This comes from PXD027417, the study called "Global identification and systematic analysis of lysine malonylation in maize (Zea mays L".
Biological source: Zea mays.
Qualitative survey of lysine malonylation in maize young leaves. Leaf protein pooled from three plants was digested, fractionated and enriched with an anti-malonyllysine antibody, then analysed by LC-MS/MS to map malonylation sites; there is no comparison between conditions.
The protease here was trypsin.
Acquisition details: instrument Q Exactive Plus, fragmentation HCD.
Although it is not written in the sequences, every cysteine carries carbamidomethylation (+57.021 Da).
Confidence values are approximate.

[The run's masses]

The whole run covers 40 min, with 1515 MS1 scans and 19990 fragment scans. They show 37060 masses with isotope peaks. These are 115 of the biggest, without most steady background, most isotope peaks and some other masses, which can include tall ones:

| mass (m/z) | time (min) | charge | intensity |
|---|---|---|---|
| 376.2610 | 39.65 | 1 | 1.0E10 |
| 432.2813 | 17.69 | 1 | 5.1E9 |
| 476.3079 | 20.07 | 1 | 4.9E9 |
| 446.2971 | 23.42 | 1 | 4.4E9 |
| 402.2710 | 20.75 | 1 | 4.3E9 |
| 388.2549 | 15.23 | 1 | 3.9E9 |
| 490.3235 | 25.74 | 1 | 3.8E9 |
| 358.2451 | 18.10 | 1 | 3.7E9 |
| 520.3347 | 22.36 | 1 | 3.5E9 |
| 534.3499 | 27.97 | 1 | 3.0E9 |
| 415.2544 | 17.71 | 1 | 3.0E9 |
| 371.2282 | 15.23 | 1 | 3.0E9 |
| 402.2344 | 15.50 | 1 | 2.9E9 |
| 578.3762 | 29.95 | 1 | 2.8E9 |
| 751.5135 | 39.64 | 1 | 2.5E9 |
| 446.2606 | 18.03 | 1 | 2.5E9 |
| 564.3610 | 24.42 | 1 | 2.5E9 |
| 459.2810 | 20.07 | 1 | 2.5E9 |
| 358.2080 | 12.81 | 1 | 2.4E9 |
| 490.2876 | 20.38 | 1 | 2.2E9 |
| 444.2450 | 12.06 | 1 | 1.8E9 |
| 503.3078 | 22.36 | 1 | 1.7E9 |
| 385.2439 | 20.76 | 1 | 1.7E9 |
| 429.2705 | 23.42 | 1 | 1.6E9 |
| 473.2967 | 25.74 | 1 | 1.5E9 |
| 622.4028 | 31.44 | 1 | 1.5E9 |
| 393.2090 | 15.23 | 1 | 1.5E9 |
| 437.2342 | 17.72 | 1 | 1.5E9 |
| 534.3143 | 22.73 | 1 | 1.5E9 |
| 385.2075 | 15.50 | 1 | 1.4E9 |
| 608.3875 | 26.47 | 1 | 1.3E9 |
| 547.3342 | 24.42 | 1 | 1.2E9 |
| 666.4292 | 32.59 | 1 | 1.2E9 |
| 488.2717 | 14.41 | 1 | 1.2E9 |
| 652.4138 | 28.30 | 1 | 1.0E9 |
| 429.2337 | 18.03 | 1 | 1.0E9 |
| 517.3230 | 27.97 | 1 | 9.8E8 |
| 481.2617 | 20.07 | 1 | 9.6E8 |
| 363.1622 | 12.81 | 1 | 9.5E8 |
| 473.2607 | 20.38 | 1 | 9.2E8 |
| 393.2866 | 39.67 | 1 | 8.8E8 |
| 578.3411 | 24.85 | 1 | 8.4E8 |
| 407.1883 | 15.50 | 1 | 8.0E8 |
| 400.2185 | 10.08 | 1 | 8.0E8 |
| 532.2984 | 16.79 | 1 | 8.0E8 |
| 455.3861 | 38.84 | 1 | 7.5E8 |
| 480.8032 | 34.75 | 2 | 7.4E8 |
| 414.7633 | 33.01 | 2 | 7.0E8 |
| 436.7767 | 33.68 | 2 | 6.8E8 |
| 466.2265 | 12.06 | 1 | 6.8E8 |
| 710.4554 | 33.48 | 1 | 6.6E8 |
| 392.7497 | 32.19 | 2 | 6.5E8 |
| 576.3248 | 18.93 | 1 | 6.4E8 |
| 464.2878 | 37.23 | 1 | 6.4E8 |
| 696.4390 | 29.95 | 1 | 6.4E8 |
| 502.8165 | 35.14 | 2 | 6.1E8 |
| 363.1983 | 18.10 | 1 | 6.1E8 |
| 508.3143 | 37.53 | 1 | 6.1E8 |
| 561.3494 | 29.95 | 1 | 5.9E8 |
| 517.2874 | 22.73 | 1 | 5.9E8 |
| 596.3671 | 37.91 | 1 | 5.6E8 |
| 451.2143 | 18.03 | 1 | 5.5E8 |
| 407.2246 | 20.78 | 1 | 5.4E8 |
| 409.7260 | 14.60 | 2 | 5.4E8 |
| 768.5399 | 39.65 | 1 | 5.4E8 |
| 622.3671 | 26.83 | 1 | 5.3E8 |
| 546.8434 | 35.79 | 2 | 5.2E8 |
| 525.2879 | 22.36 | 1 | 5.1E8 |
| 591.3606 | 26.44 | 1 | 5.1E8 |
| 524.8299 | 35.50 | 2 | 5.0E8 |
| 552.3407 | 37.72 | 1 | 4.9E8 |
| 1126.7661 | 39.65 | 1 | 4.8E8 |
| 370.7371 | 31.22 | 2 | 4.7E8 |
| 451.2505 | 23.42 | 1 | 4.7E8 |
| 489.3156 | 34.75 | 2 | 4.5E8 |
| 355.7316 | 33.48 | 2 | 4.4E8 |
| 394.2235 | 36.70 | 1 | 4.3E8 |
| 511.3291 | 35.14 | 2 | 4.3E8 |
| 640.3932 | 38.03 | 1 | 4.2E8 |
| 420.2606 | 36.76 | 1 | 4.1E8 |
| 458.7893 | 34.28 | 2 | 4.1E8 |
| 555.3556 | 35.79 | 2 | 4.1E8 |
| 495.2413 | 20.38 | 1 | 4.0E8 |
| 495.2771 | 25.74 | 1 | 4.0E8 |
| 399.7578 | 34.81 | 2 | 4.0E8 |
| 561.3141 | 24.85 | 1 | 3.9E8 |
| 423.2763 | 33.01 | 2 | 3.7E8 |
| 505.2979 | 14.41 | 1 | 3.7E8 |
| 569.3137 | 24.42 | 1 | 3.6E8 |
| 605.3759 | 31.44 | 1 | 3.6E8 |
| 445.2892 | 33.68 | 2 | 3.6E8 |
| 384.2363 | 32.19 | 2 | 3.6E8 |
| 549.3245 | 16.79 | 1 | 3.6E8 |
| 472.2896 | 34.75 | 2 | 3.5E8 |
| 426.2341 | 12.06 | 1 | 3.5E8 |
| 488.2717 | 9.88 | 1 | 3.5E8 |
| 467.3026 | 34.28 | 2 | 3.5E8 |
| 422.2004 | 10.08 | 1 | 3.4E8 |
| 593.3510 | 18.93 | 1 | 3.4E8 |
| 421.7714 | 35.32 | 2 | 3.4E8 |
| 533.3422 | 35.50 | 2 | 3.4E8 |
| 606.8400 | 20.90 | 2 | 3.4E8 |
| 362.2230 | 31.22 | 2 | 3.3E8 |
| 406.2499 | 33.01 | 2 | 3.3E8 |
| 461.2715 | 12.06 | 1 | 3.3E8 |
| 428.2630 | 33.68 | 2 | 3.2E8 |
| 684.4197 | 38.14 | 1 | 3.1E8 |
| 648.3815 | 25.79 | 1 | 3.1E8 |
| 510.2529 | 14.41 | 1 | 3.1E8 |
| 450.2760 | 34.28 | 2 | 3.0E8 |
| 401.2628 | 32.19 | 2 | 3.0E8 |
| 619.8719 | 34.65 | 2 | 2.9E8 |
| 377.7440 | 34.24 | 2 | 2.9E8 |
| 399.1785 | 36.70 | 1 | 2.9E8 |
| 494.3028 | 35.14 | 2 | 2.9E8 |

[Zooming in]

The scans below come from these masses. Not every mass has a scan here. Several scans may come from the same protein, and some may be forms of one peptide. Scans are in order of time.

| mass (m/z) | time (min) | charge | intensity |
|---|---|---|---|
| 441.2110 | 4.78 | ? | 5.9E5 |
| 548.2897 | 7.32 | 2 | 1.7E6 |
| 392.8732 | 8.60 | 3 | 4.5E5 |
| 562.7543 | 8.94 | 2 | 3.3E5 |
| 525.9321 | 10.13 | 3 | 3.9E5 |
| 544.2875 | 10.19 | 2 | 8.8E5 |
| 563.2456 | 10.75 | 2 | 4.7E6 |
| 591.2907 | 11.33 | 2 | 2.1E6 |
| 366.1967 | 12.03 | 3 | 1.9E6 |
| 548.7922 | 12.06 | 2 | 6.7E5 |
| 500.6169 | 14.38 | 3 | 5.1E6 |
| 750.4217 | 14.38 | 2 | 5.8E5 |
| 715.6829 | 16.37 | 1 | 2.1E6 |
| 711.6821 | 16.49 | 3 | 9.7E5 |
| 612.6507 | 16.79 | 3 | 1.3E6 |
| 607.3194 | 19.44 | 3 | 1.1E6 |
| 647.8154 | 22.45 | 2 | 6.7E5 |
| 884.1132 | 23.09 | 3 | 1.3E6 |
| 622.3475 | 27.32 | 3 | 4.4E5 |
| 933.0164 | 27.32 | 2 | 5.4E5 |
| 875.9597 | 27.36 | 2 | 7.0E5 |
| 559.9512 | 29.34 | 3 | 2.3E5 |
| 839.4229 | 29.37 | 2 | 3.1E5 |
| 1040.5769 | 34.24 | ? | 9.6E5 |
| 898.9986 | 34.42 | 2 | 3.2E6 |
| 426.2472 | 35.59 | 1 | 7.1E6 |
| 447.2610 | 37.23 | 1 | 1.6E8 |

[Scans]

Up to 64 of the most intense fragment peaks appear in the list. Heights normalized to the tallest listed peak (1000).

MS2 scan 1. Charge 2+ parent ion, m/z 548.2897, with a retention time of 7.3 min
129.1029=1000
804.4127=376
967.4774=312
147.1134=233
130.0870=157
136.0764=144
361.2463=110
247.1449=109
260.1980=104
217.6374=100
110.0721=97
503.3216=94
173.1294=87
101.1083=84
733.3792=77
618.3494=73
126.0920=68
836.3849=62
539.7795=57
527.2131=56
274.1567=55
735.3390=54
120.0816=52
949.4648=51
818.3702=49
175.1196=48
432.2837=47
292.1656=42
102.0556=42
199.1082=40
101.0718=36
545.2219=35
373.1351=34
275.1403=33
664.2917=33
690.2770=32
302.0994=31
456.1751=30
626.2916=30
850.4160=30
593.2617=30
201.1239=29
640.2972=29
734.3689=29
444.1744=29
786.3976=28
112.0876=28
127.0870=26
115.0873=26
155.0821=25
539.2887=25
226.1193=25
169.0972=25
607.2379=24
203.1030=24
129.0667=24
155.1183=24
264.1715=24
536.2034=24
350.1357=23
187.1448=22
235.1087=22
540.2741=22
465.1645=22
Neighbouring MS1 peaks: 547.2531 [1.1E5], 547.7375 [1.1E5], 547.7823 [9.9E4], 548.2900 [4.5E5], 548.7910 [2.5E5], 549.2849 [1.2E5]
Peak identities:
y1: 147.1134
y2: 260.1980
y3: 361.2463
y4: 432.2837
y5: 503.3216
y6: 618.3494
y7: 733.3792
y8: 804.4127
y9: 967.4774
b2: 292.1656
b5: 593.2617
b6: 664.2917
b7: 735.3390
b8: 836.3849
b9: 949.4648
y1-H2O: 129.1029
y1-NH3: 130.0870
y8-H2O: 786.3976
b2-H2O: 274.1567
b2-NH3: 275.1403
b8-H2O: 818.3702
a1: 101.1083
a2: 264.1715
precursor-H2O++: 539.2887
precursor-NH3++: 539.7795
internal YA: 235.1087
internal ADD: 302.0994
internal YAD: 350.1357
internal ADDA: 373.1351
internal YADD: 465.1645
immonium Y: 136.0764
precursor-NH3++ isotope: 540.2741
Sequences that fit:
1) KYADDAATLK: secure
From: Transketolase, chloroplastic (Q7SIC9)

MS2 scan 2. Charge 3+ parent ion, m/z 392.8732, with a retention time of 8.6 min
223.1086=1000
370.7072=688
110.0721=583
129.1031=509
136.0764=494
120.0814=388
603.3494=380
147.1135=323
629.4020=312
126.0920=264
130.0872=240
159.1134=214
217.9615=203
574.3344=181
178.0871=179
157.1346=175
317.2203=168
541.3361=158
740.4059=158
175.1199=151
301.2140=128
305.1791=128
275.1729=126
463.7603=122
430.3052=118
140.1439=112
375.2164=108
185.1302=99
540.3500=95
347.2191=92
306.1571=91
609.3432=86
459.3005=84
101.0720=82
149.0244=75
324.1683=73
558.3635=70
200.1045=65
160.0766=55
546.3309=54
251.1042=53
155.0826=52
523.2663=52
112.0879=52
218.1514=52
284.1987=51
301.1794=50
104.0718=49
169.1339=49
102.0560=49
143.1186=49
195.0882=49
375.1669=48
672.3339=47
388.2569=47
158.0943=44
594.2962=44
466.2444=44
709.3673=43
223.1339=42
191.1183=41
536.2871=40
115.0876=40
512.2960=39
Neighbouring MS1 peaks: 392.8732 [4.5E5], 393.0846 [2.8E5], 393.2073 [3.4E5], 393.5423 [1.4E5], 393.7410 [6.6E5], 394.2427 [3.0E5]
Peak identities:
y1: 147.1135
y2: 218.1514
y3: 275.1729
y4: 388.2569
y5: 459.3005
y6: 546.3309
y7: 603.3494
y8: 740.4059
y8++: 370.7072
y10++: 463.7603
b2: 251.1042
y1-H2O: 129.1031
y1-NH3: 130.0872
y11-H2O++: 536.2871
a2: 223.1086
internal AL-CO: 157.1346
internal AL: 185.1302
internal HG: 195.0882
internal SVH-H2O: 306.1571
internal SVH: 324.1683
immonium H: 110.0721
immonium Y: 136.0764
Sequences that fit:
1) SYSVHGSALGAK: secure
From: Transketolase, chloroplastic (Q7SIC9)

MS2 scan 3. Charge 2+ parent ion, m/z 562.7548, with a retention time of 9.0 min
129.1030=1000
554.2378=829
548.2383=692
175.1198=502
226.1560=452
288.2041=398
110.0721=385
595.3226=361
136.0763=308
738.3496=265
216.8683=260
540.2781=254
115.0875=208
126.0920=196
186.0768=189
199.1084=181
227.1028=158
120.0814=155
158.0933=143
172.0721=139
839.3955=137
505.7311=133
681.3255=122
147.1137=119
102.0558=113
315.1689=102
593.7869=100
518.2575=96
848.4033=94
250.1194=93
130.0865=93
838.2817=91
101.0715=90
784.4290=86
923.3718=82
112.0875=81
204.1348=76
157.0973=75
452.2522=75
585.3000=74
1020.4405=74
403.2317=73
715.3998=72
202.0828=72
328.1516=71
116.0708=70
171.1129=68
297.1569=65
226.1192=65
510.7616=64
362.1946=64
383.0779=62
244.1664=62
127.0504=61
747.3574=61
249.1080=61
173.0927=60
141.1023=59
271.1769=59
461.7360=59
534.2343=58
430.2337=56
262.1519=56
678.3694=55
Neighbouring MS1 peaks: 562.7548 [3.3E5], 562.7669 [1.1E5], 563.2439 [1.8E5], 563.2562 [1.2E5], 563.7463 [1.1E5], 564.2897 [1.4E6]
Peak identities:
y1: 175.1198
y2: 288.2041
y3: 403.2317
y4: 518.2575
y5: 681.3255
y6: 738.3496
y7: 839.3955
y9++: 505.7311
b2: 172.0721
y1-NH3: 158.0933
y2-NH3: 271.1769
precursor-NH3++: 554.2378
immonium R-NH3: 112.0875
immonium Y: 136.0763
Sequences that fit:
1) NGNTGYDDIR: secure
From: Transketolase, chloroplastic (Q7SIC9)

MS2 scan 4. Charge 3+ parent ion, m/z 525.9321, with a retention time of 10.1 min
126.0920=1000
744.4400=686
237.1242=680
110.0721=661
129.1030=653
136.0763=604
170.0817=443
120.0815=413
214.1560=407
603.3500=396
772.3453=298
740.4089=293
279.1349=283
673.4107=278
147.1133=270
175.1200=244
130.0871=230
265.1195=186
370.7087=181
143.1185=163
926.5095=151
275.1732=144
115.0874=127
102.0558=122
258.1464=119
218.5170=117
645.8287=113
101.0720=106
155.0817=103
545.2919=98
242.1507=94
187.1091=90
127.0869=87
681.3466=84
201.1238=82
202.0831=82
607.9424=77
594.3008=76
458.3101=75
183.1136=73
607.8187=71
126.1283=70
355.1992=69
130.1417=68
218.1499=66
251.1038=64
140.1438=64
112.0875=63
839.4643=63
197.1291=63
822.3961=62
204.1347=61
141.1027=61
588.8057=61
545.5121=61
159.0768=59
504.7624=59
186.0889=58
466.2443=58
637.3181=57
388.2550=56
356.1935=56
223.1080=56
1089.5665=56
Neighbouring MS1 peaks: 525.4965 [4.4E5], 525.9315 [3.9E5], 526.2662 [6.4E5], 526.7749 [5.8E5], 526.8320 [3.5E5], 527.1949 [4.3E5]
Compared with scan 2, this peptide measures about 399.18 Da heavier. The peaks in common include scan 2's y1, y2, y3, y4, y7, y8 and y8++.
Peak identities:
y1: 147.1133
y2: 218.1499
y3: 275.1732
y4: 388.2550
y7: 603.3500
y8: 740.4089
y8++: 370.7087
y9: 839.4643
y10: 926.5095
y11: 1089.5665
y11++: 545.2919
y12++: 588.8057
y13++: 645.8287
y14++: 681.3466
y1-H2O: 129.1030
y1-NH3: 130.0871
y2-NH3: 201.1238
y13-NH3++: 637.3181
a1: 187.1091
a2: 258.1464
internal ALG: 242.1507
immonium H: 110.0721
immonium Y: 136.0763
Sequences that fit:
1) K[Malonyl]ANSYSVHGSALGAK: probable
From: Transketolase, chloroplastic (Q7SIC9)

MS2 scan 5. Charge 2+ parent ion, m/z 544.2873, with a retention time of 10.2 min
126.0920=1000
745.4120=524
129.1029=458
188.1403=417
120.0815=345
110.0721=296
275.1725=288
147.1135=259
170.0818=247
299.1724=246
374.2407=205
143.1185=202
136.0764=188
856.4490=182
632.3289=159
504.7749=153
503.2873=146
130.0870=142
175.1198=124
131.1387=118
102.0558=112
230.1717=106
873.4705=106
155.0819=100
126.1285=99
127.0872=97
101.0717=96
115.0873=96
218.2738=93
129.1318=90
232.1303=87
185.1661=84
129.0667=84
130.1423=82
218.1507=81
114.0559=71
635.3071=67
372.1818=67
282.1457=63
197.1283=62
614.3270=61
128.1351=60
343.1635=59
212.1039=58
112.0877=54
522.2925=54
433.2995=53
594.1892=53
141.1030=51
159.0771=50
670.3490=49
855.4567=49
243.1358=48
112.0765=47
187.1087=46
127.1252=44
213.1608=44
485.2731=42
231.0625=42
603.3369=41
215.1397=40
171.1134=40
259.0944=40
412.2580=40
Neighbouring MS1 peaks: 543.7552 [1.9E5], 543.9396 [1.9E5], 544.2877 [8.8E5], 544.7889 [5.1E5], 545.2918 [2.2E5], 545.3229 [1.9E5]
Peak identities:
y1: 147.1135
y2: 218.1507
y3: 275.1725
y4: 374.2407
y5: 503.2873
y6: 632.3289
y7: 745.4120
y8: 873.4705
b2: 343.1635
y1-H2O: 129.1029
y1-NH3: 130.0870
y5-H2O: 485.2731
y8-H2O: 855.4567
y8-NH3: 856.4490
a1: 187.1087
internal LEE: 372.1818
immonium Q: 101.0717
immonium E: 102.0558
Sequences that fit:
1) K[Malonyl]QLEEVGAK: secure
From: Polynucleotidyl transferase ribonuclease H-like superfamily protein (ZEAMMB73_Zm00001d011513, A0A1D6G0W4)

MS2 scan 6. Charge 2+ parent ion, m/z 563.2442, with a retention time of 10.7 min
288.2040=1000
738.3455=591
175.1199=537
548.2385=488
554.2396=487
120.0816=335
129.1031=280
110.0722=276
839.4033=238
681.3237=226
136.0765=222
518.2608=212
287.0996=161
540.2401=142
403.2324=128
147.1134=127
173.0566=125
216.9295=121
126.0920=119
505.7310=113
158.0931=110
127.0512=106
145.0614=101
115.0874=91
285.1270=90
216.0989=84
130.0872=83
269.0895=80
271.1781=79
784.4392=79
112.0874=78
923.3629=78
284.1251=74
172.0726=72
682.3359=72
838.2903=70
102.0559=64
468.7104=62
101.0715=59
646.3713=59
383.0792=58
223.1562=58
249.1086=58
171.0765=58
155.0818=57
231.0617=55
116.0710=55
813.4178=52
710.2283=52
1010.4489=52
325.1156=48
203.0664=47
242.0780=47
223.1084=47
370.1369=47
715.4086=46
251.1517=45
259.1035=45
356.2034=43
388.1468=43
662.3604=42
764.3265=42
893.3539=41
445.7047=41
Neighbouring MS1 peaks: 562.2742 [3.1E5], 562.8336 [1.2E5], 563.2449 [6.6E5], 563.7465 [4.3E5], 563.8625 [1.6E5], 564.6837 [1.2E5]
Against scan 3, this peptide measures about 0.98 Da heavier. The peaks in common include scan 3's y1, y2, y3, y4, y5, y6, y7 and y9++. Shifted by that mass: that scan's b2 to 173.0566.
Peak identities:
y1: 175.1199
y2: 288.2040
y3: 403.2324
y4: 518.2608
y5: 681.3237
y6: 738.3455
y7: 839.4033
y9: 1010.4489
y9++: 505.7310
b2: 173.0566
b3: 287.0996
b4: 388.1468
b8: 838.2903
y1-NH3: 158.0931
y2-NH3: 271.1781
y8-NH3++: 468.7104
b3-H2O: 269.0895
b4-H2O: 370.1369
a2: 145.0614
a3: 259.1035
precursor-H2O++: 554.2396
internal GN: 172.0726
internal DD-CO: 203.0664
internal NT: 216.0989
internal DD: 231.0617
immonium R-NH3: 112.0874
immonium Y: 136.0765
y5 isotope: 682.3359
Sequences that fit:
1) N[Deamidated]GNTGYDDIR: secure
From: Transketolase, chloroplastic (Q7SIC9)

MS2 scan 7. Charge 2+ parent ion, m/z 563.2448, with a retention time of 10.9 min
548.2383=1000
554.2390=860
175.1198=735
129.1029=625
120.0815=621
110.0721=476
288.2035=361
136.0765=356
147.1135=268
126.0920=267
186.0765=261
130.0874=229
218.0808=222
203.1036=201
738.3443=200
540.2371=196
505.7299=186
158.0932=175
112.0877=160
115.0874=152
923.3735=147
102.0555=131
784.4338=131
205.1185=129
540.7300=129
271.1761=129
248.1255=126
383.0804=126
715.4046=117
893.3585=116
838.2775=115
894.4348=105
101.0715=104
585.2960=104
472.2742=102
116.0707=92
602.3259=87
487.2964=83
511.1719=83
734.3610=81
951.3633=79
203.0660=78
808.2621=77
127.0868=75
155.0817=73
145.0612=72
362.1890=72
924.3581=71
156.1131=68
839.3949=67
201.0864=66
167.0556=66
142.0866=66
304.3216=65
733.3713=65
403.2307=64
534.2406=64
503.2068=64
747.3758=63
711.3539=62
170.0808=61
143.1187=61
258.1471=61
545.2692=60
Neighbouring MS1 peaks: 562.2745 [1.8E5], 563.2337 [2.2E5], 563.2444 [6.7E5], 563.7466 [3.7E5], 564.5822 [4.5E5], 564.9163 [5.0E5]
The same precursor as scan 6 and at about the same time. Recurring here: scan 6's b8, y1, y2, y3, y6, y7 and y9++.
Peak identities:
y1: 175.1198
y2: 288.2035
y3: 403.2307
y6: 738.3443
y7: 839.3949
y9++: 505.7299
b8: 838.2775
b9: 951.3633
y1-NH3: 158.0932
y2-NH3: 271.1761
a2: 145.0612
a9: 923.3735
precursor-H2O++: 554.2390
immonium R-NH3: 112.0877
immonium Y: 136.0765
Sequences that fit:
1) N[Deamidated]GNTGYDDIR: probable
2) NGN[Deamidated]TGYDDIR: outside chance
The doubt is over which residue is modified.
From: Transketolase, chloroplastic (Q7SIC9)

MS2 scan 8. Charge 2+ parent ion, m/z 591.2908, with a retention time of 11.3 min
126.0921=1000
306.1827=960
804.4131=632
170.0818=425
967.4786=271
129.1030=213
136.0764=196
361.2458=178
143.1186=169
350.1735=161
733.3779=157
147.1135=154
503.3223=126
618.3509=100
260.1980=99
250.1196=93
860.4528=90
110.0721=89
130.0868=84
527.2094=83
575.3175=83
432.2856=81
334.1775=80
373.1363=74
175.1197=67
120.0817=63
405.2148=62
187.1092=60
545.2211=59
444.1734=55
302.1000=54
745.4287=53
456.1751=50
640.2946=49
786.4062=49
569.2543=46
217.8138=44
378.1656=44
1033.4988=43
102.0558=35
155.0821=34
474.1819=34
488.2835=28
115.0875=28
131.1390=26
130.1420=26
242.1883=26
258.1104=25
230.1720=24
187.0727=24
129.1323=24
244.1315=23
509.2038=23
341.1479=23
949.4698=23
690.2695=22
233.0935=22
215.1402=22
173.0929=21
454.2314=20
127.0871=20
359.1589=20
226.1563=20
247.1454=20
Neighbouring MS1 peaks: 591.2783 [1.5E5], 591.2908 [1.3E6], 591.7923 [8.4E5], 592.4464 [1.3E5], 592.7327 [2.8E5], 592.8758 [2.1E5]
Relative to scan 1, this peptide measures about 86.00 Da heavier. The peaks in common include scan 1's y2, y3, y4, y5, y6, y7, y8 and y9. Moved by the same mass: scan 1's b2 to 378.1656.
Peak identities:
y1: 147.1135
y2: 260.1980
y3: 361.2458
y4: 432.2856
y5: 503.3223
y6: 618.3509
y7: 733.3779
y8: 804.4131
y9: 967.4786
b2: 378.1656
y1-H2O: 129.1030
y1-NH3: 130.0868
y2-H2O: 242.1883
y8-H2O: 786.4062
y9-H2O: 949.4698
a1: 187.1092
a2: 350.1735
internal AAT: 244.1315
internal DAA: 258.1104
internal ADD: 302.1000
internal DAAT: 359.1589
internal ADDA: 373.1363
immonium Y: 136.0764
Sequences that fit:
1) K[Malonyl]YADDAATLK: secure
From: Transketolase, chloroplastic (Q7SIC9)

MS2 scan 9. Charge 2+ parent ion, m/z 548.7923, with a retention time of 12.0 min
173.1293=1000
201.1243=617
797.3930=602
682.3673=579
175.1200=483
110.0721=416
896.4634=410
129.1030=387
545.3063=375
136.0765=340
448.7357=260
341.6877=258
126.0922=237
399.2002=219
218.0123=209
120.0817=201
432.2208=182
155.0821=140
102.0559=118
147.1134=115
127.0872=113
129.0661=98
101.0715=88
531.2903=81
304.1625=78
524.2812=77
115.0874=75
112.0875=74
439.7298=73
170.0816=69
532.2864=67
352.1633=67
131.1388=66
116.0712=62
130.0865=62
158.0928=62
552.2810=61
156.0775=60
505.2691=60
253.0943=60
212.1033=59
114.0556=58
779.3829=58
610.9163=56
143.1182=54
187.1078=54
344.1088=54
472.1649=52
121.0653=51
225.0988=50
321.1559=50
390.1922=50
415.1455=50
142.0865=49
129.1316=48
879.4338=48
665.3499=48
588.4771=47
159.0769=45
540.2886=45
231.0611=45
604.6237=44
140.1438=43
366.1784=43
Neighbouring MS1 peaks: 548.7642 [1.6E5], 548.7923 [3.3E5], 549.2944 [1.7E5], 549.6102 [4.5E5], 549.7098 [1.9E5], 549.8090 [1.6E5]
Peak identities:
y1: 175.1200
y2: 304.1625
y3: 432.2208
y4: 545.3063
y5: 682.3673
y5++: 341.6877
y6: 797.3930
y6++: 399.2002
y7: 896.4634
y7++: 448.7357
b2: 201.1243
b5: 552.2810
y1-NH3: 158.0928
y6-H2O: 779.3829
y6-H2O++: 390.1922
y7-NH3: 879.4338
y7-H2O++: 439.7298
a2: 173.1293
a5: 524.2812
internal DH-CO: 225.0988
internal DH: 253.0943
internal VDH: 352.1633
internal DHL: 366.1784
immonium Q: 101.0715
immonium E: 102.0559
immonium H: 110.0721
immonium R-NH3: 112.0875
Sequences that fit:
1) SLVDHLQER: secure
From: a variant or close relative of Polynucleotidyl transferase ribonuclease H-like superfamily protein (ZEAMMB73_Zm00001d011513, A0A1D6G0W4)

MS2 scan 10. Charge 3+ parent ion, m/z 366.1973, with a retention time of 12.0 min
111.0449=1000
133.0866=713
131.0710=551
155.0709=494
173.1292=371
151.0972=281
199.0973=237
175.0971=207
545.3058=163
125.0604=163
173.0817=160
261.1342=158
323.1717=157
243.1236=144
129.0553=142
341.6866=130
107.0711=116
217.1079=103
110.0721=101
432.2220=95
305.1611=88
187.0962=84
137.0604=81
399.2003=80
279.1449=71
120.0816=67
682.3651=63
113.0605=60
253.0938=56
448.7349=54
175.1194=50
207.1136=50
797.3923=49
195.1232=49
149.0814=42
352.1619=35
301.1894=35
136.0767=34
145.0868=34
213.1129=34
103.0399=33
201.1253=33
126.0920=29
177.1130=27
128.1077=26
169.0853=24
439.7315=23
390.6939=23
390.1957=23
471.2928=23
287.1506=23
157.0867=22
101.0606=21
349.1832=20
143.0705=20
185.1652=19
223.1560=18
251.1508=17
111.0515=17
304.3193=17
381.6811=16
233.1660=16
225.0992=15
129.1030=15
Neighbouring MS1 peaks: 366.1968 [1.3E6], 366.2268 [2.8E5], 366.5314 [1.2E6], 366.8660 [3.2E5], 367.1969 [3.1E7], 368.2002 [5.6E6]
The same neutral mass as scan 9, in a different charge state and at about the same time. The peaks in common include that scan's y1, y3, y4, y5, y5++, y6, y6++ and y7++.
Peak identities:
y1: 175.1194
y3: 432.2220
y4: 545.3058
y5: 682.3651
y5++: 341.6866
y6: 797.3923
y6++: 399.2003
y7++: 448.7349
b2: 201.1253
y6-H2O++: 390.1957
y7-H2O++: 439.7315
a2: 173.1292
immonium H: 110.0721
Sequences that fit:
1) SLVDHLQER: secure
From: a variant or close relative of Polynucleotidyl transferase ribonuclease H-like superfamily protein (ZEAMMB73_Zm00001d011513, A0A1D6G0W4)

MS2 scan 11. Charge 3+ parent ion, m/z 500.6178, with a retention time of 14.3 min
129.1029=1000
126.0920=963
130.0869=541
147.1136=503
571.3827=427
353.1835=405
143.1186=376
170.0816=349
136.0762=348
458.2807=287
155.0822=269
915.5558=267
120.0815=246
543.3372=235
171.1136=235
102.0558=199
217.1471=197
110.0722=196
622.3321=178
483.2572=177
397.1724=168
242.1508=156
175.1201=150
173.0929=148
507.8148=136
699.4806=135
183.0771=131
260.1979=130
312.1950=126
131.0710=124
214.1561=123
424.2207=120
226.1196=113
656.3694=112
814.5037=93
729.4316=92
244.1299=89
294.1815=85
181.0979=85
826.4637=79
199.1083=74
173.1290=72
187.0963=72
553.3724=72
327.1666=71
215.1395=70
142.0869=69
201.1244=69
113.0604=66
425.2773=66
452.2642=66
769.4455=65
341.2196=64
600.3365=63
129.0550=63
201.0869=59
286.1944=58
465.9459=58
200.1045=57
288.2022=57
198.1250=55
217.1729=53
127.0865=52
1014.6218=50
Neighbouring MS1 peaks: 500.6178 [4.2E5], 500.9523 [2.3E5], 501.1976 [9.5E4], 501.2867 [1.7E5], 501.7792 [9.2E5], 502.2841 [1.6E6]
Peak identities:
y1: 147.1136
y2: 260.1979
y5: 571.3827
y5++: 286.1944
y6: 699.4806
y7: 814.5037
y8: 915.5558
y8++: 458.2807
y9: 1014.6218
y9++: 507.8148
y10++: 543.3372
b2: 201.0869
y1-H2O: 129.1029
y1-NH3: 130.0869
y5-H2O: 553.3724
b2-H2O: 183.0771
b3-H2O: 397.1724
a1: 102.0558
a2: 173.0929
internal PTL-H2O: 294.1815
internal PTL: 312.1950
internal PTLI: 425.2773
Sequences that fit:
1) EAK[Malonyl]AVTDKPTLIK: secure
From: Transketolase, chloroplastic (Q7SIC9)

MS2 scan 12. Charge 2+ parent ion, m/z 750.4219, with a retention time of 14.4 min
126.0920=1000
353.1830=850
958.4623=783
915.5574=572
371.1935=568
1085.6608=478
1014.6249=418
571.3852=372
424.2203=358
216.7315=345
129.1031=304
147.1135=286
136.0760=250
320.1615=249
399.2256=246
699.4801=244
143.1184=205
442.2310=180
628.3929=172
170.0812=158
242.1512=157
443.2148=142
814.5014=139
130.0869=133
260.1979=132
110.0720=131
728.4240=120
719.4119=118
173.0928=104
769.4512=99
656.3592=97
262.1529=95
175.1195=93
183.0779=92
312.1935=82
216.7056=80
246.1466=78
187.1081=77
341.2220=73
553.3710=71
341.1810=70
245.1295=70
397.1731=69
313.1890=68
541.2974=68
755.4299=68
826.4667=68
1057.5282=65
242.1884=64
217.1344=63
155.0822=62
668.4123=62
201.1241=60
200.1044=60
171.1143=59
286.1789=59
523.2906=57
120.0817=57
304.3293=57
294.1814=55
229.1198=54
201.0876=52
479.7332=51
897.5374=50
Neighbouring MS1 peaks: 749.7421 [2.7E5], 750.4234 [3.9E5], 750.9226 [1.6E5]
Same neutral mass as scan 11, in a different charge state and at about the same time. The peaks in common include that scan's b2, y1, y2, y5, y6, y7, y8 and y9.
Peak identities:
y1: 147.1135
y2: 260.1979
y5: 571.3852
y6: 699.4801
y7: 814.5014
y8: 915.5574
y9: 1014.6249
y10: 1085.6608
b2: 201.0876
y1-H2O: 129.1031
y1-NH3: 130.0869
y2-H2O: 242.1884
y5-H2O: 553.3710
y8-H2O: 897.5374
b2-H2O: 183.0779
b3-H2O: 397.1731
a2: 173.0928
internal PTL-H2O: 294.1814
internal PTL: 312.1935
internal DKP: 341.1810
internal TDKP: 442.2310
Sequences that fit:
1) EAK[Malonyl]AVTDKPTLIK: secure
From: Transketolase, chloroplastic (Q7SIC9)

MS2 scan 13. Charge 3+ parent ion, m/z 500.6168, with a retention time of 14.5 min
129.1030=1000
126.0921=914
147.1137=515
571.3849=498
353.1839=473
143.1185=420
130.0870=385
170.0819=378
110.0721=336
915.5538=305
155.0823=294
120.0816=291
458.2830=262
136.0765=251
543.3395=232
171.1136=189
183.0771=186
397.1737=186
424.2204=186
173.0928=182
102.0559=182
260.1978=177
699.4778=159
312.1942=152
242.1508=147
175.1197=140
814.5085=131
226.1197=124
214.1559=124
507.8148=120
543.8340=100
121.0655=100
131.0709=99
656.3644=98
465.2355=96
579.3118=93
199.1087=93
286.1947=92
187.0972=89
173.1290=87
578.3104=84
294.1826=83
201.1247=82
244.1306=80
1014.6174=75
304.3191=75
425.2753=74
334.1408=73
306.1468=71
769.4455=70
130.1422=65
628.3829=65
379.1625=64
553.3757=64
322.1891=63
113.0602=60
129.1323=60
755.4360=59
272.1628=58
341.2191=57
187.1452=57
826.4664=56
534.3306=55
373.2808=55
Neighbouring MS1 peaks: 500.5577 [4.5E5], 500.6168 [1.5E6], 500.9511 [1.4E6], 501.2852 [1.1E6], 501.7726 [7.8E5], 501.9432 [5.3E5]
The same neutral mass as scan 12, at another charge and at about the same time. Recurring here: scan 12's y1, y2, y5, y6, y7, y8 and y9.
Peak identities:
y1: 147.1137
y2: 260.1978
y3: 373.2808
y3++: 187.1452
y5: 571.3849
y5++: 286.1947
y6: 699.4778
y7: 814.5085
y8: 915.5538
y8++: 458.2830
y9: 1014.6174
y9++: 507.8148
y10++: 543.3395
b8++: 465.2355
y1-H2O: 129.1030
y1-NH3: 130.0870
y5-H2O: 553.3757
y10-H2O++: 534.3306
b2-H2O: 183.0771
b3-H2O: 397.1737
a1: 102.0559
a2: 173.0928
internal AVT: 272.1628
internal PTL-H2O: 294.1826
internal PTL: 312.1942
internal PTLI: 425.2753
y10++ isotope: 543.8340
Sequences that fit:
1) EAK[Malonyl]AVTDKPTLIK: secure
From: Transketolase, chloroplastic (Q7SIC9)

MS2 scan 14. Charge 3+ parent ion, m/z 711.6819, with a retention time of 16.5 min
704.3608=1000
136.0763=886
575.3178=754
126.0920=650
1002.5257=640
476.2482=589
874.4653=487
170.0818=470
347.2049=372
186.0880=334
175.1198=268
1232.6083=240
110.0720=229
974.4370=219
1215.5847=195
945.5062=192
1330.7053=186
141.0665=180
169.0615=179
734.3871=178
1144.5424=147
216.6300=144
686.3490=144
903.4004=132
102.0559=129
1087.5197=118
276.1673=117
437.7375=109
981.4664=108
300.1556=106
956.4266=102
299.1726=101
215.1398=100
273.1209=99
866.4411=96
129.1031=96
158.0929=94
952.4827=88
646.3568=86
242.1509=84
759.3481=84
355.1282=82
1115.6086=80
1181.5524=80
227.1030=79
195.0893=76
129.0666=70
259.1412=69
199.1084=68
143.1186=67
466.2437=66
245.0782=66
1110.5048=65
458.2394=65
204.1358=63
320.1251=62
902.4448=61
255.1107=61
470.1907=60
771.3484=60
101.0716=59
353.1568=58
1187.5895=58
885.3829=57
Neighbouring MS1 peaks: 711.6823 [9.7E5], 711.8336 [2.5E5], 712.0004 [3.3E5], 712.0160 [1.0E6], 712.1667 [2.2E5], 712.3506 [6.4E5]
Peak identities:
y1: 175.1198
y2: 276.1673
y3: 347.2049
y4: 476.2482
y5: 575.3178
y6: 704.3608
b2: 186.0880
b3: 273.1209
b7: 759.3481
b9: 903.4004
b10: 974.4370
b11: 1087.5197
b12: 1144.5424
b13: 1215.5847
y2-NH3: 259.1412
y4-H2O: 458.2394
y6-H2O: 686.3490
b2-NH3: 169.0615
b3-H2O: 255.1107
b9-H2O: 885.3829
b10-H2O: 956.4266
b15-NH3++: 771.3484
a2: 158.0929
a13: 1187.5895
internal GA-CO: 101.0716
internal GA: 129.0666
internal HG: 195.0893
internal ALG: 242.1509
internal VEA: 300.1556
internal HGSA: 353.1568
immonium E: 102.0559
immonium H: 110.0720
immonium Y: 136.0763
Sequences that fit:
1) ANSYSVHGSALGAK[Malonyl]EVEATR: secure
From: Transketolase, chloroplastic (Q7SIC9)

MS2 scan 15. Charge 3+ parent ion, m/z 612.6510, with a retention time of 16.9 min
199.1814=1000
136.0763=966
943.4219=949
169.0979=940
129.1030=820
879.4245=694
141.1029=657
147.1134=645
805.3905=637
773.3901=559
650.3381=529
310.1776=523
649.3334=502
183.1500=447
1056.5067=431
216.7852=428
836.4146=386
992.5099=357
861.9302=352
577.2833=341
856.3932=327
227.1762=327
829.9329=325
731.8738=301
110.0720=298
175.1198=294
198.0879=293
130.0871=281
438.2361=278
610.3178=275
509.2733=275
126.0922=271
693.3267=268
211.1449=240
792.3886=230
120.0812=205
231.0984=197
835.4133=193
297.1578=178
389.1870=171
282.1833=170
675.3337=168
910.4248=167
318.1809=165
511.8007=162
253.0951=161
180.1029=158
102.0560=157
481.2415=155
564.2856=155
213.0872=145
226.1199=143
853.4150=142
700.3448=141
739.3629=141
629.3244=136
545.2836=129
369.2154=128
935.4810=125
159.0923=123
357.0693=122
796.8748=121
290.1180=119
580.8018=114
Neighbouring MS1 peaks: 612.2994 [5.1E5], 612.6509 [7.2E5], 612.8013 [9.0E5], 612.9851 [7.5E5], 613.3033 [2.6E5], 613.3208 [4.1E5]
Peak identities:
y1: 147.1134
y2: 310.1776
y4: 438.2361
y5: 509.2733
y6: 610.3178
y7: 739.3629
y8: 853.4150
y9: 910.4248
y13++: 675.3337
y14++: 731.8738
y15++: 805.3905
y16++: 861.9302
b2: 227.1762
y1-H2O: 129.1030
y1-NH3: 130.0871
y15-CH4SO++: 773.3901
y15-NH3++: 796.8748
y16-CH4SO++: 829.9329
b16-H2O++: 836.4146
a2: 199.1814
immonium E: 102.0560
immonium Y: 136.0763
Sequences that fit:
1) ILM[Oxidation]LRPADGNETAGAYK: secure
From: Transketolase, chloroplastic (Q7SIC9)

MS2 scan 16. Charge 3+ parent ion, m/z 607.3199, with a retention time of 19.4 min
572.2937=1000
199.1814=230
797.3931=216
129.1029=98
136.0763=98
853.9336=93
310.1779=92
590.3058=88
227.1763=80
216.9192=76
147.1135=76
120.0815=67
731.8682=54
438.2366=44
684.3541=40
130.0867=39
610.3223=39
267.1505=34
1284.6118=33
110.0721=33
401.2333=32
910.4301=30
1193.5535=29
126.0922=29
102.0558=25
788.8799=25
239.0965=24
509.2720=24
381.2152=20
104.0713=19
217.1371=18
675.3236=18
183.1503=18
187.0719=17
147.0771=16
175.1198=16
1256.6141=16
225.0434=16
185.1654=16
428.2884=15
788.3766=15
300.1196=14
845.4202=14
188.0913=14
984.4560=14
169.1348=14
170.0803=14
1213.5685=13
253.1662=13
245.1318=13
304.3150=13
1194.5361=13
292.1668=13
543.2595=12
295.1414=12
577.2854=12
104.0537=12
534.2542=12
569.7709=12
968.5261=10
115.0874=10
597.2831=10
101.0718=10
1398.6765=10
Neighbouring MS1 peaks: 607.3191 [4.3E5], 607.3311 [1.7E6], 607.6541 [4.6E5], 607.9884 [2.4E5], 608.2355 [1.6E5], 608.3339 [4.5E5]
Compared with scan 15, this peptide measures about 15.99 Da lighter. Shared peaks include that scan's y1, y2, y4, y5, y6, y9, y13++ and y14++. Shifted by that mass, divided by the ion's charge: that scan's y15++ to 797.3931, y16++ to 853.9336.
Peak identities:
y1: 147.1135
y2: 310.1779
y3: 381.2152
y4: 438.2366
y5: 509.2720
y6: 610.3223
y9: 910.4301
y12: 1193.5535
y12++: 597.2831
y13++: 675.3236
y14++: 731.8682
y15++: 797.3931
y16++: 853.9336
b2: 227.1763
y1-H2O: 129.1029
y1-NH3: 130.0867
y2-H2O: 292.1668
y2-NH3++: 147.0771
y15-NH3++: 788.8799
y16-NH3++: 845.4202
a2: 199.1814
internal MLR: 401.2333
immonium E: 102.0558
immonium M: 104.0537
immonium Y: 136.0763
Sequences that fit:
1) ILMLRPADGNETAGAYK: secure
From: Transketolase, chloroplastic (Q7SIC9)

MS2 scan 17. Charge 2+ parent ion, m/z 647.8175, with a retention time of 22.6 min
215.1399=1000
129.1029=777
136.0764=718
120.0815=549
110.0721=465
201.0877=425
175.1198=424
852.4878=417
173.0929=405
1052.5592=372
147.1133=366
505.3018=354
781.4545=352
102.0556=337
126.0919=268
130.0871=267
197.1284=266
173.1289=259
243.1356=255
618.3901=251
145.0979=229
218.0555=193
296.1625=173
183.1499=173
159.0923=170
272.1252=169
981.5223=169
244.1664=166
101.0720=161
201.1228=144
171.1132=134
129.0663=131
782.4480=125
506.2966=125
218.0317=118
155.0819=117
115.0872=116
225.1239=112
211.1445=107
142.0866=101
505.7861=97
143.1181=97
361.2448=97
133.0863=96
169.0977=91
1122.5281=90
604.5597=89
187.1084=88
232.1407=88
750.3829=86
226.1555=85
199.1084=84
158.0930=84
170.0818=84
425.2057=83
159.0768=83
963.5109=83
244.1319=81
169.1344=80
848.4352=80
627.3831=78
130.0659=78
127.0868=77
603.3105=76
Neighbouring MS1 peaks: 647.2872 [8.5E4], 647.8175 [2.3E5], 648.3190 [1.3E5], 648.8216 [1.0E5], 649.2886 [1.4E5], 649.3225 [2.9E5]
Peak identities:
y1: 147.1133
y3: 361.2448
y6: 750.3829
y10: 1122.5281
b2: 173.0929
b3: 244.1319
y1-H2O: 129.1029
y1-NH3: 130.0871
y5-H2O: 603.3105
b2-H2O: 155.0819
a2: 145.0979
immonium E: 102.0556
Sequences that fit:
1) TAASDVEEMITK: probable
From: Small ribosomal subunit protein uS15 (RPS13, Q05761)

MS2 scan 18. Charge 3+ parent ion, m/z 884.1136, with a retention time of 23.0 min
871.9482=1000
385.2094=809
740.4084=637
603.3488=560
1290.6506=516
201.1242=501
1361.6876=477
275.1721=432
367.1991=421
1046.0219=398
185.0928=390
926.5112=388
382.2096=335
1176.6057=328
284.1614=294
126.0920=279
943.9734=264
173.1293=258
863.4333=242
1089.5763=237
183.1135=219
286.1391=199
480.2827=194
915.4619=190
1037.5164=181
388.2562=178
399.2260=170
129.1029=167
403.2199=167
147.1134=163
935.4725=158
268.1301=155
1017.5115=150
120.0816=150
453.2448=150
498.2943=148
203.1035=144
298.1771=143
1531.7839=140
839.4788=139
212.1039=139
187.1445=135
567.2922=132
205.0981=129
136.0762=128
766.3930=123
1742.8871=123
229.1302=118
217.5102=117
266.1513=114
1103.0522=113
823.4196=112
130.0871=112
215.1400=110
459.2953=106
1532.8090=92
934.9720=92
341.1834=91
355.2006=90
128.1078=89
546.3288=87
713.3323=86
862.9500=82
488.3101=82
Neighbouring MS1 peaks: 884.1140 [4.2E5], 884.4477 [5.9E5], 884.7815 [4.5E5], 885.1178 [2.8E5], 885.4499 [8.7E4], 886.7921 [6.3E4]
Against scan 4, the neutral mass is about 1074.54 Da heavier. Shared peaks include that scan's y1, y3, y4, y7, y8, y9, y10 and y11.
Peak identities:
y1: 147.1134
y3: 275.1721
y4: 388.2562
y5: 459.2953
y6: 546.3288
y7: 603.3488
y8: 740.4084
y9: 839.4788
y10: 926.5112
y11: 1089.5763
y12: 1176.6057
y13: 1290.6506
y14: 1361.6876
b2: 201.1242
b4: 403.2199
y1-H2O: 129.1029
y1-NH3: 130.0871
b2-H2O: 183.1135
b3-H2O: 284.1614
b4-H2O: 385.2094
b5-H2O: 498.2943
a2: 173.1293
internal SP: 185.0928
internal TI-CO: 187.1445
internal TT: 203.1035
internal GF: 205.0981
internal PN: 212.1039
internal TI: 215.1400
internal K[Malonyl]A: 286.1391
immonium F: 120.0816
immonium Y: 136.0762
Sequences that fit:
1) VTTTIGFGSPNK[Malonyl]ANSYSVHGSALGAK: secure
From: Transketolase, chloroplastic (Q7SIC9)

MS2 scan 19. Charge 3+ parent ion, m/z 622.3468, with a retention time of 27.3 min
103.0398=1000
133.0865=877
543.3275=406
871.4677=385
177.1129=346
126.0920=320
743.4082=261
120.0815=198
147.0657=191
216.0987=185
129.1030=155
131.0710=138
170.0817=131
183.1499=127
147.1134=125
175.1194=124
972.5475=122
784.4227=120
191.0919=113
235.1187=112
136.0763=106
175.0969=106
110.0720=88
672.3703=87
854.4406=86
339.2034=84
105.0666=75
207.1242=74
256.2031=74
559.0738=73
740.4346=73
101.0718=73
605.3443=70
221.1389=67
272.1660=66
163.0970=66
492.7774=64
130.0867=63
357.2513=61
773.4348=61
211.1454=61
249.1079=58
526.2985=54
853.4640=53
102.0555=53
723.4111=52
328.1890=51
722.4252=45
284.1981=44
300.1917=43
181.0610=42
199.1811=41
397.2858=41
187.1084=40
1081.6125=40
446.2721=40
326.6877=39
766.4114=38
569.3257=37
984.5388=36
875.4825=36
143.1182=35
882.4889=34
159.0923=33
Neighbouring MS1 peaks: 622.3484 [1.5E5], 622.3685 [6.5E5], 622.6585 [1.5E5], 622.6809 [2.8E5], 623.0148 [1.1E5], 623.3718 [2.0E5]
Peak identities:
y1: 175.1194
y4: 446.2721
y5: 543.3275
y5++: 272.1660
y6: 672.3703
y7: 743.4082
y8: 871.4677
y9: 984.5388
y9++: 492.7774
y10: 1081.6125
b2: 328.1890
b3++: 221.1389
b5: 569.3257
b7: 784.4227
y5-NH3: 526.2985
y8-H2O: 853.4640
y8-NH3: 854.4406
b6-H2O++: 326.6877
b7-H2O: 766.4114
a1: 187.1084
a2: 300.1917
internal LIG: 284.1981
internal PLQ: 339.2034
immonium Q: 101.0718
immonium E: 102.0555
Sequences that fit:
1) K[Malonyl]LIGATNPLQAEPGTIR: secure
From: Nucleoside diphosphate kinase (ZEAMMB73_Zm00001d023833, A0A1D6IW63)

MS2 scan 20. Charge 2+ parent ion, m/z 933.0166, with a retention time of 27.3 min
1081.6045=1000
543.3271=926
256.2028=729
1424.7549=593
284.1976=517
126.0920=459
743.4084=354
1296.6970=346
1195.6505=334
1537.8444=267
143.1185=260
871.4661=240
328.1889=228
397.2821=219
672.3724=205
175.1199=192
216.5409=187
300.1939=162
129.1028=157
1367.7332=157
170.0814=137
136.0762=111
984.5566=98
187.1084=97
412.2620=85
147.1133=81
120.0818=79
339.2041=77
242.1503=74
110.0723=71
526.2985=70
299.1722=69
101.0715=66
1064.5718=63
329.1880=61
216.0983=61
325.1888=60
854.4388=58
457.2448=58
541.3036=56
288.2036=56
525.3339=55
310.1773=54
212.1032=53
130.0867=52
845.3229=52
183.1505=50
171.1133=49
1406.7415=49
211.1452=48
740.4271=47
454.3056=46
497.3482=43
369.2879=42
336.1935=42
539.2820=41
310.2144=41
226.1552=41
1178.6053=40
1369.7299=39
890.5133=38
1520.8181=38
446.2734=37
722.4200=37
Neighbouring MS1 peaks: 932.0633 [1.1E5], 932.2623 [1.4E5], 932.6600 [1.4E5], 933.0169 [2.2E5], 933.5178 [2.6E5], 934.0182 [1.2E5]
The same neutral mass as scan 19, in a different charge state and at about the same time. Shared peaks include that scan's y1, y4, y5, y6, y7, y8, y9 and y10.
Peak identities:
y1: 175.1199
y2: 288.2036
y4: 446.2734
y5: 543.3271
y6: 672.3724
y7: 743.4084
y8: 871.4661
y9: 984.5566
y10: 1081.6045
y10++: 541.3036
y11: 1195.6505
y12: 1296.6970
y13: 1367.7332
y14: 1424.7549
y15: 1537.8444
b2: 328.1889
y5-NH3: 526.2985
y8-NH3: 854.4388
y10-NH3: 1064.5718
y14-H2O: 1406.7415
y15-NH3: 1520.8181
b2-H2O: 310.1773
a1: 187.1084
a2: 300.1939
internal IG-CO: 143.1185
internal IG: 171.1133
internal PL-CO: 183.1505
internal PL: 211.1452
internal NP: 212.1032
internal TN: 216.0983
internal LQ: 242.1503
internal LIG: 284.1976
internal NPL: 325.1888
internal PLQ: 339.2041
internal PLQAE: 539.2820
immonium Q: 101.0715
b2 isotope: 329.1880
Sequences that fit:
1) K[Malonyl]LIGATNPLQAEPGTIR: secure
From: Nucleoside diphosphate kinase (ZEAMMB73_Zm00001d023833, A0A1D6IW63)

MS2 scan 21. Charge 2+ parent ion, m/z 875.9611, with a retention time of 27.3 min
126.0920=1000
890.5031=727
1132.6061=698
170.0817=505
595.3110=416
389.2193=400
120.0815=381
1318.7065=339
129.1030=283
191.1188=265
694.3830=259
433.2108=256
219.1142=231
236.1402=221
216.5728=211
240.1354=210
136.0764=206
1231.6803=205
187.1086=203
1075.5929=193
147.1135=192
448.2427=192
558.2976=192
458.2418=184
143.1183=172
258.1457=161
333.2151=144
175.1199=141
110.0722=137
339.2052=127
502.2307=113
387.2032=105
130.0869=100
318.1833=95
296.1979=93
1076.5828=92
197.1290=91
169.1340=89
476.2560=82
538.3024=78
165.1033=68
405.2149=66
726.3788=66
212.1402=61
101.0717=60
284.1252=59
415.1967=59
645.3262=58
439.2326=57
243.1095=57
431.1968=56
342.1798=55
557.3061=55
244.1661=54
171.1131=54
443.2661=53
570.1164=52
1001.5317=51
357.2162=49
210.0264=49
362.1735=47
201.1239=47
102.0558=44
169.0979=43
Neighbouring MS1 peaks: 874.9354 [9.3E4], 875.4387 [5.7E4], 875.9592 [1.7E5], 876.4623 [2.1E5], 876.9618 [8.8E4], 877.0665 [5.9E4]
Peak identities:
y1: 147.1135
y3: 333.2151
y4: 448.2427
y5: 595.3110
y6: 694.3830
y8: 890.5031
y10: 1075.5929
y11: 1132.6061
y12: 1231.6803
y13: 1318.7065
b2: 219.1142
b3: 433.2108
y1-H2O: 129.1030
y1-NH3: 130.0869
y9-NH3: 1001.5317
y11-NH3++: 558.2976
b3-H2O: 415.1967
b4-H2O: 502.2307
a2: 191.1188
a3: 405.2149
internal SV-H2O: 169.0979
internal PV-CO: 169.1340
internal SV: 187.1086
internal PV: 197.1290
internal GGQ: 243.1095
internal PVV: 296.1979
internal VGGQ: 342.1798
internal FK[Malonyl]: 362.1735
internal PVVF: 443.2661
internal PVVFDS: 645.3262
immonium Q: 101.0717
immonium F: 120.0815
y10 isotope: 1076.5828
Sequences that fit:
1) AFK[Malonyl]SVGGQPVVFDSVK: secure
From: Glutamate-1-semialdehyde 2,1-aminomutase, chloroplastic (LOC100193482, B7ZYW4)

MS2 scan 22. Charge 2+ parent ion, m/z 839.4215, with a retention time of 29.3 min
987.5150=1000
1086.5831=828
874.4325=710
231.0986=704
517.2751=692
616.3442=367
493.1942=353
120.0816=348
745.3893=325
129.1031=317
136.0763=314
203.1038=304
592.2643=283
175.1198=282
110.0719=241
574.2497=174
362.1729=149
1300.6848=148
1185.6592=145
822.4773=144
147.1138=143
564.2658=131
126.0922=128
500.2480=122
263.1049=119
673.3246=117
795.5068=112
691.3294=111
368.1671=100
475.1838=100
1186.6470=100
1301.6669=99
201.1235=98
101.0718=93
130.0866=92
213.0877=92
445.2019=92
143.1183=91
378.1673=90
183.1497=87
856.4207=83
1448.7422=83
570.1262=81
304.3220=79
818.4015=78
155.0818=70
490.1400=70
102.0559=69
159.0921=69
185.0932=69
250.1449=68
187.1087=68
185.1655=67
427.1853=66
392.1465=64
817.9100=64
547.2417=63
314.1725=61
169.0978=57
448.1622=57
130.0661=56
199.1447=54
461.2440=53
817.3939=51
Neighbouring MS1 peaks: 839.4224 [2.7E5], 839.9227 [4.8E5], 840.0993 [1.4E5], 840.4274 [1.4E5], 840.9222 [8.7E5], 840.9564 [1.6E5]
Peak identities:
y1: 175.1198
y5: 517.2751
y6: 616.3442
y7: 745.3893
y8: 874.4325
y9: 987.5150
y10: 1086.5831
y11: 1185.6592
y12: 1300.6848
b2: 231.0986
b3: 378.1673
b4: 493.1942
b5: 592.2643
b6: 691.3294
y5-NH3: 500.2480
y8-H2O: 856.4207
b2-H2O: 213.0877
b4-H2O: 475.1838
b5-H2O: 574.2497
b6-H2O: 673.3246
a2: 203.1038
a5: 564.2658
internal PS: 185.0932
internal VV: 199.1447
internal FD: 263.1049
internal DVV: 314.1725
internal FDV: 362.1729
internal EFD: 392.1465
internal FDVV: 461.2440
immonium E: 102.0559
immonium F: 120.0816
y11 isotope: 1186.6470
y12 isotope: 1301.6669
Sequences that fit:
1) TEFDVVIEEVPSSAR: secure
From: Polynucleotidyl transferase ribonuclease H-like superfamily protein (ZEAMMB73_Zm00001d011513, A0A1D6G0W4)

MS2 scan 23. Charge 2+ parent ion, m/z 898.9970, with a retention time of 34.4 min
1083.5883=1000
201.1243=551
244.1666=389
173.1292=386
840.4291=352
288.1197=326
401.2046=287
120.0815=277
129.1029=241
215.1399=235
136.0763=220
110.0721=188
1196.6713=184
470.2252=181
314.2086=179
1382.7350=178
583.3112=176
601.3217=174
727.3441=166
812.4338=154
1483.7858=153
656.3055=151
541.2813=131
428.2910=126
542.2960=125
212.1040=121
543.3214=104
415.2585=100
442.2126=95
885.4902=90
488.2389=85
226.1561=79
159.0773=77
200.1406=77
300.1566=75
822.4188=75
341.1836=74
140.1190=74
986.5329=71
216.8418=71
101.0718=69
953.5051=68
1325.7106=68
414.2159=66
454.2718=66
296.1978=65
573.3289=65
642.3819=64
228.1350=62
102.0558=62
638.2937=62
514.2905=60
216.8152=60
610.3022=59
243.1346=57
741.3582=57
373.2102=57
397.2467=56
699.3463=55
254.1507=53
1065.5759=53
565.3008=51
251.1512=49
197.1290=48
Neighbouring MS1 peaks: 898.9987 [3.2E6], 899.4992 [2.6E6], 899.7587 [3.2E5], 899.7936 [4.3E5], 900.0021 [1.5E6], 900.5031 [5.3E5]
Peak identities:
y2: 244.1666
y4: 428.2910
y5: 543.3214
y6: 642.3819
y8: 885.4902
y9: 986.5329
y10: 1083.5883
y10++: 542.2960
y11: 1196.6713
y12: 1325.7106
y13: 1382.7350
y14: 1483.7858
b2: 201.1243
b3: 314.2086
b4: 415.2585
b6: 601.3217
y1-H2O: 129.1029
y2-H2O: 226.1561
y10-H2O: 1065.5759
b3-H2O: 296.1978
b4-H2O: 397.2467
b5-H2O: 454.2718
b6-H2O: 583.3112
a2: 173.1292
a6: 573.3289
internal TG: 159.0773
internal IT-H2O: 197.1290
internal IT: 215.1399
internal EL: 243.1346
internal TGE: 288.1197
internal GEL: 300.1566
internal ITGE: 401.2046
internal PTGW: 442.2126
internal PTGWV: 541.2813
internal PTGWVD: 656.3055
immonium E: 102.0558
Sequences that fit:
1) SIITGELPTGWVDALPK: secure
From: Transketolase, chloroplastic (Q7SIC9)

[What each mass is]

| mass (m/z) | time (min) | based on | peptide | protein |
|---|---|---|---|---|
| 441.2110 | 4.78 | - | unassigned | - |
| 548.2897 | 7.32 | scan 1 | KYADDAATLK | Transketolase, chloroplastic (Q7SIC9) |
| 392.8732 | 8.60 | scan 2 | SYSVHGSALGAK | Transketolase, chloroplastic (Q7SIC9) |
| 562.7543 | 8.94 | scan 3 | NGNTGYDDIR | Transketolase, chloroplastic (Q7SIC9) |
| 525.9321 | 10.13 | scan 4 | K[Malonyl]ANSYSVHGSALGAK | Transketolase, chloroplastic (Q7SIC9) |
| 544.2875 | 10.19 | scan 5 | K[Malonyl]QLEEVGAK | Polynucleotidyl transferase ribonuclease H-like superfamily protein (A0A1D6G0W4) |
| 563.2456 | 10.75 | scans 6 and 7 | N[Deamidated]GNTGYDDIR | Transketolase, chloroplastic (Q7SIC9) |
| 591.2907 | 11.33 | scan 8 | K[Malonyl]YADDAATLK | Transketolase, chloroplastic (Q7SIC9) |
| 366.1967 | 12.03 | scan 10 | SLVDHLQER | a variant or close relative of Polynucleotidyl transferase ribonuclease H-like superfamily protein (A0A1D6G0W4) |
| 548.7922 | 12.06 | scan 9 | SLVDHLQER | a variant or close relative of Polynucleotidyl transferase ribonuclease H-like superfamily protein (A0A1D6G0W4) |
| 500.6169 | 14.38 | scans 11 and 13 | EAK[Malonyl]AVTDKPTLIK | Transketolase, chloroplastic (Q7SIC9) |
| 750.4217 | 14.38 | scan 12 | EAK[Malonyl]AVTDKPTLIK | Transketolase, chloroplastic (Q7SIC9) |
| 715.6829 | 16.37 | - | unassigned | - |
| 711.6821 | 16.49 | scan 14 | ANSYSVHGSALGAK[Malonyl]EVEATR | Transketolase, chloroplastic (Q7SIC9) |
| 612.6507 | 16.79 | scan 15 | ILM[Oxidation]LRPADGNETAGAYK | Transketolase, chloroplastic (Q7SIC9) |
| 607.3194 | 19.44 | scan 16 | ILMLRPADGNETAGAYK | Transketolase, chloroplastic (Q7SIC9) |
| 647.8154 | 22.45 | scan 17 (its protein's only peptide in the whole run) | TAASDVEEMITK | RPS13 (rests on one peptide) |
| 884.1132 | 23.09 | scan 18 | VTTTIGFGSPNK[Malonyl]ANSYSVHGSALGAK | Transketolase, chloroplastic (Q7SIC9) |
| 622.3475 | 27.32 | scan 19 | K[Malonyl]LIGATNPLQAEPGTIR | Nucleoside diphosphate kinase (A0A1D6IW63) |
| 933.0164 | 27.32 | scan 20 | K[Malonyl]LIGATNPLQAEPGTIR | Nucleoside diphosphate kinase (A0A1D6IW63) |
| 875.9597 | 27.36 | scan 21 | AFK[Malonyl]SVGGQPVVFDSVK | Glutamate-1-semialdehyde 2,1-aminomutase, chloroplastic (B7ZYW4) |
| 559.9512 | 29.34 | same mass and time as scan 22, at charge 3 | TEFDVVIEEVPSSAR | Polynucleotidyl transferase ribonuclease H-like superfamily protein (A0A1D6G0W4) |
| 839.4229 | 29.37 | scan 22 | TEFDVVIEEVPSSAR | Polynucleotidyl transferase ribonuclease H-like superfamily protein (A0A1D6G0W4) |
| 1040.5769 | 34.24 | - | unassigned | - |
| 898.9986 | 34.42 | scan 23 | SIITGELPTGWVDALPK | Transketolase, chloroplastic (Q7SIC9) |
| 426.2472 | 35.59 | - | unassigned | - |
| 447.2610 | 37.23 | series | probably an ethoxylated polymer, in a series 44.026 Da apart in neutral mass | - |

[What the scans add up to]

- Scans 1, 2, 3, 4, 6, 7, 8, 11, 12, 13, 14, 15, 16, 18 and 23: 9 peptides of Transketolase, chloroplastic (Q7SIC9). These scans cover residues 230-239, 244-288, 332-358 and 501-517 of its 675 residues.
- Scans 5, 9, 10 and 22: 3 peptides of Polynucleotidyl transferase ribonuclease H-like superfamily protein (ZEAMMB73_Zm00001d011513, A0A1D6G0W4) or of its close relatives.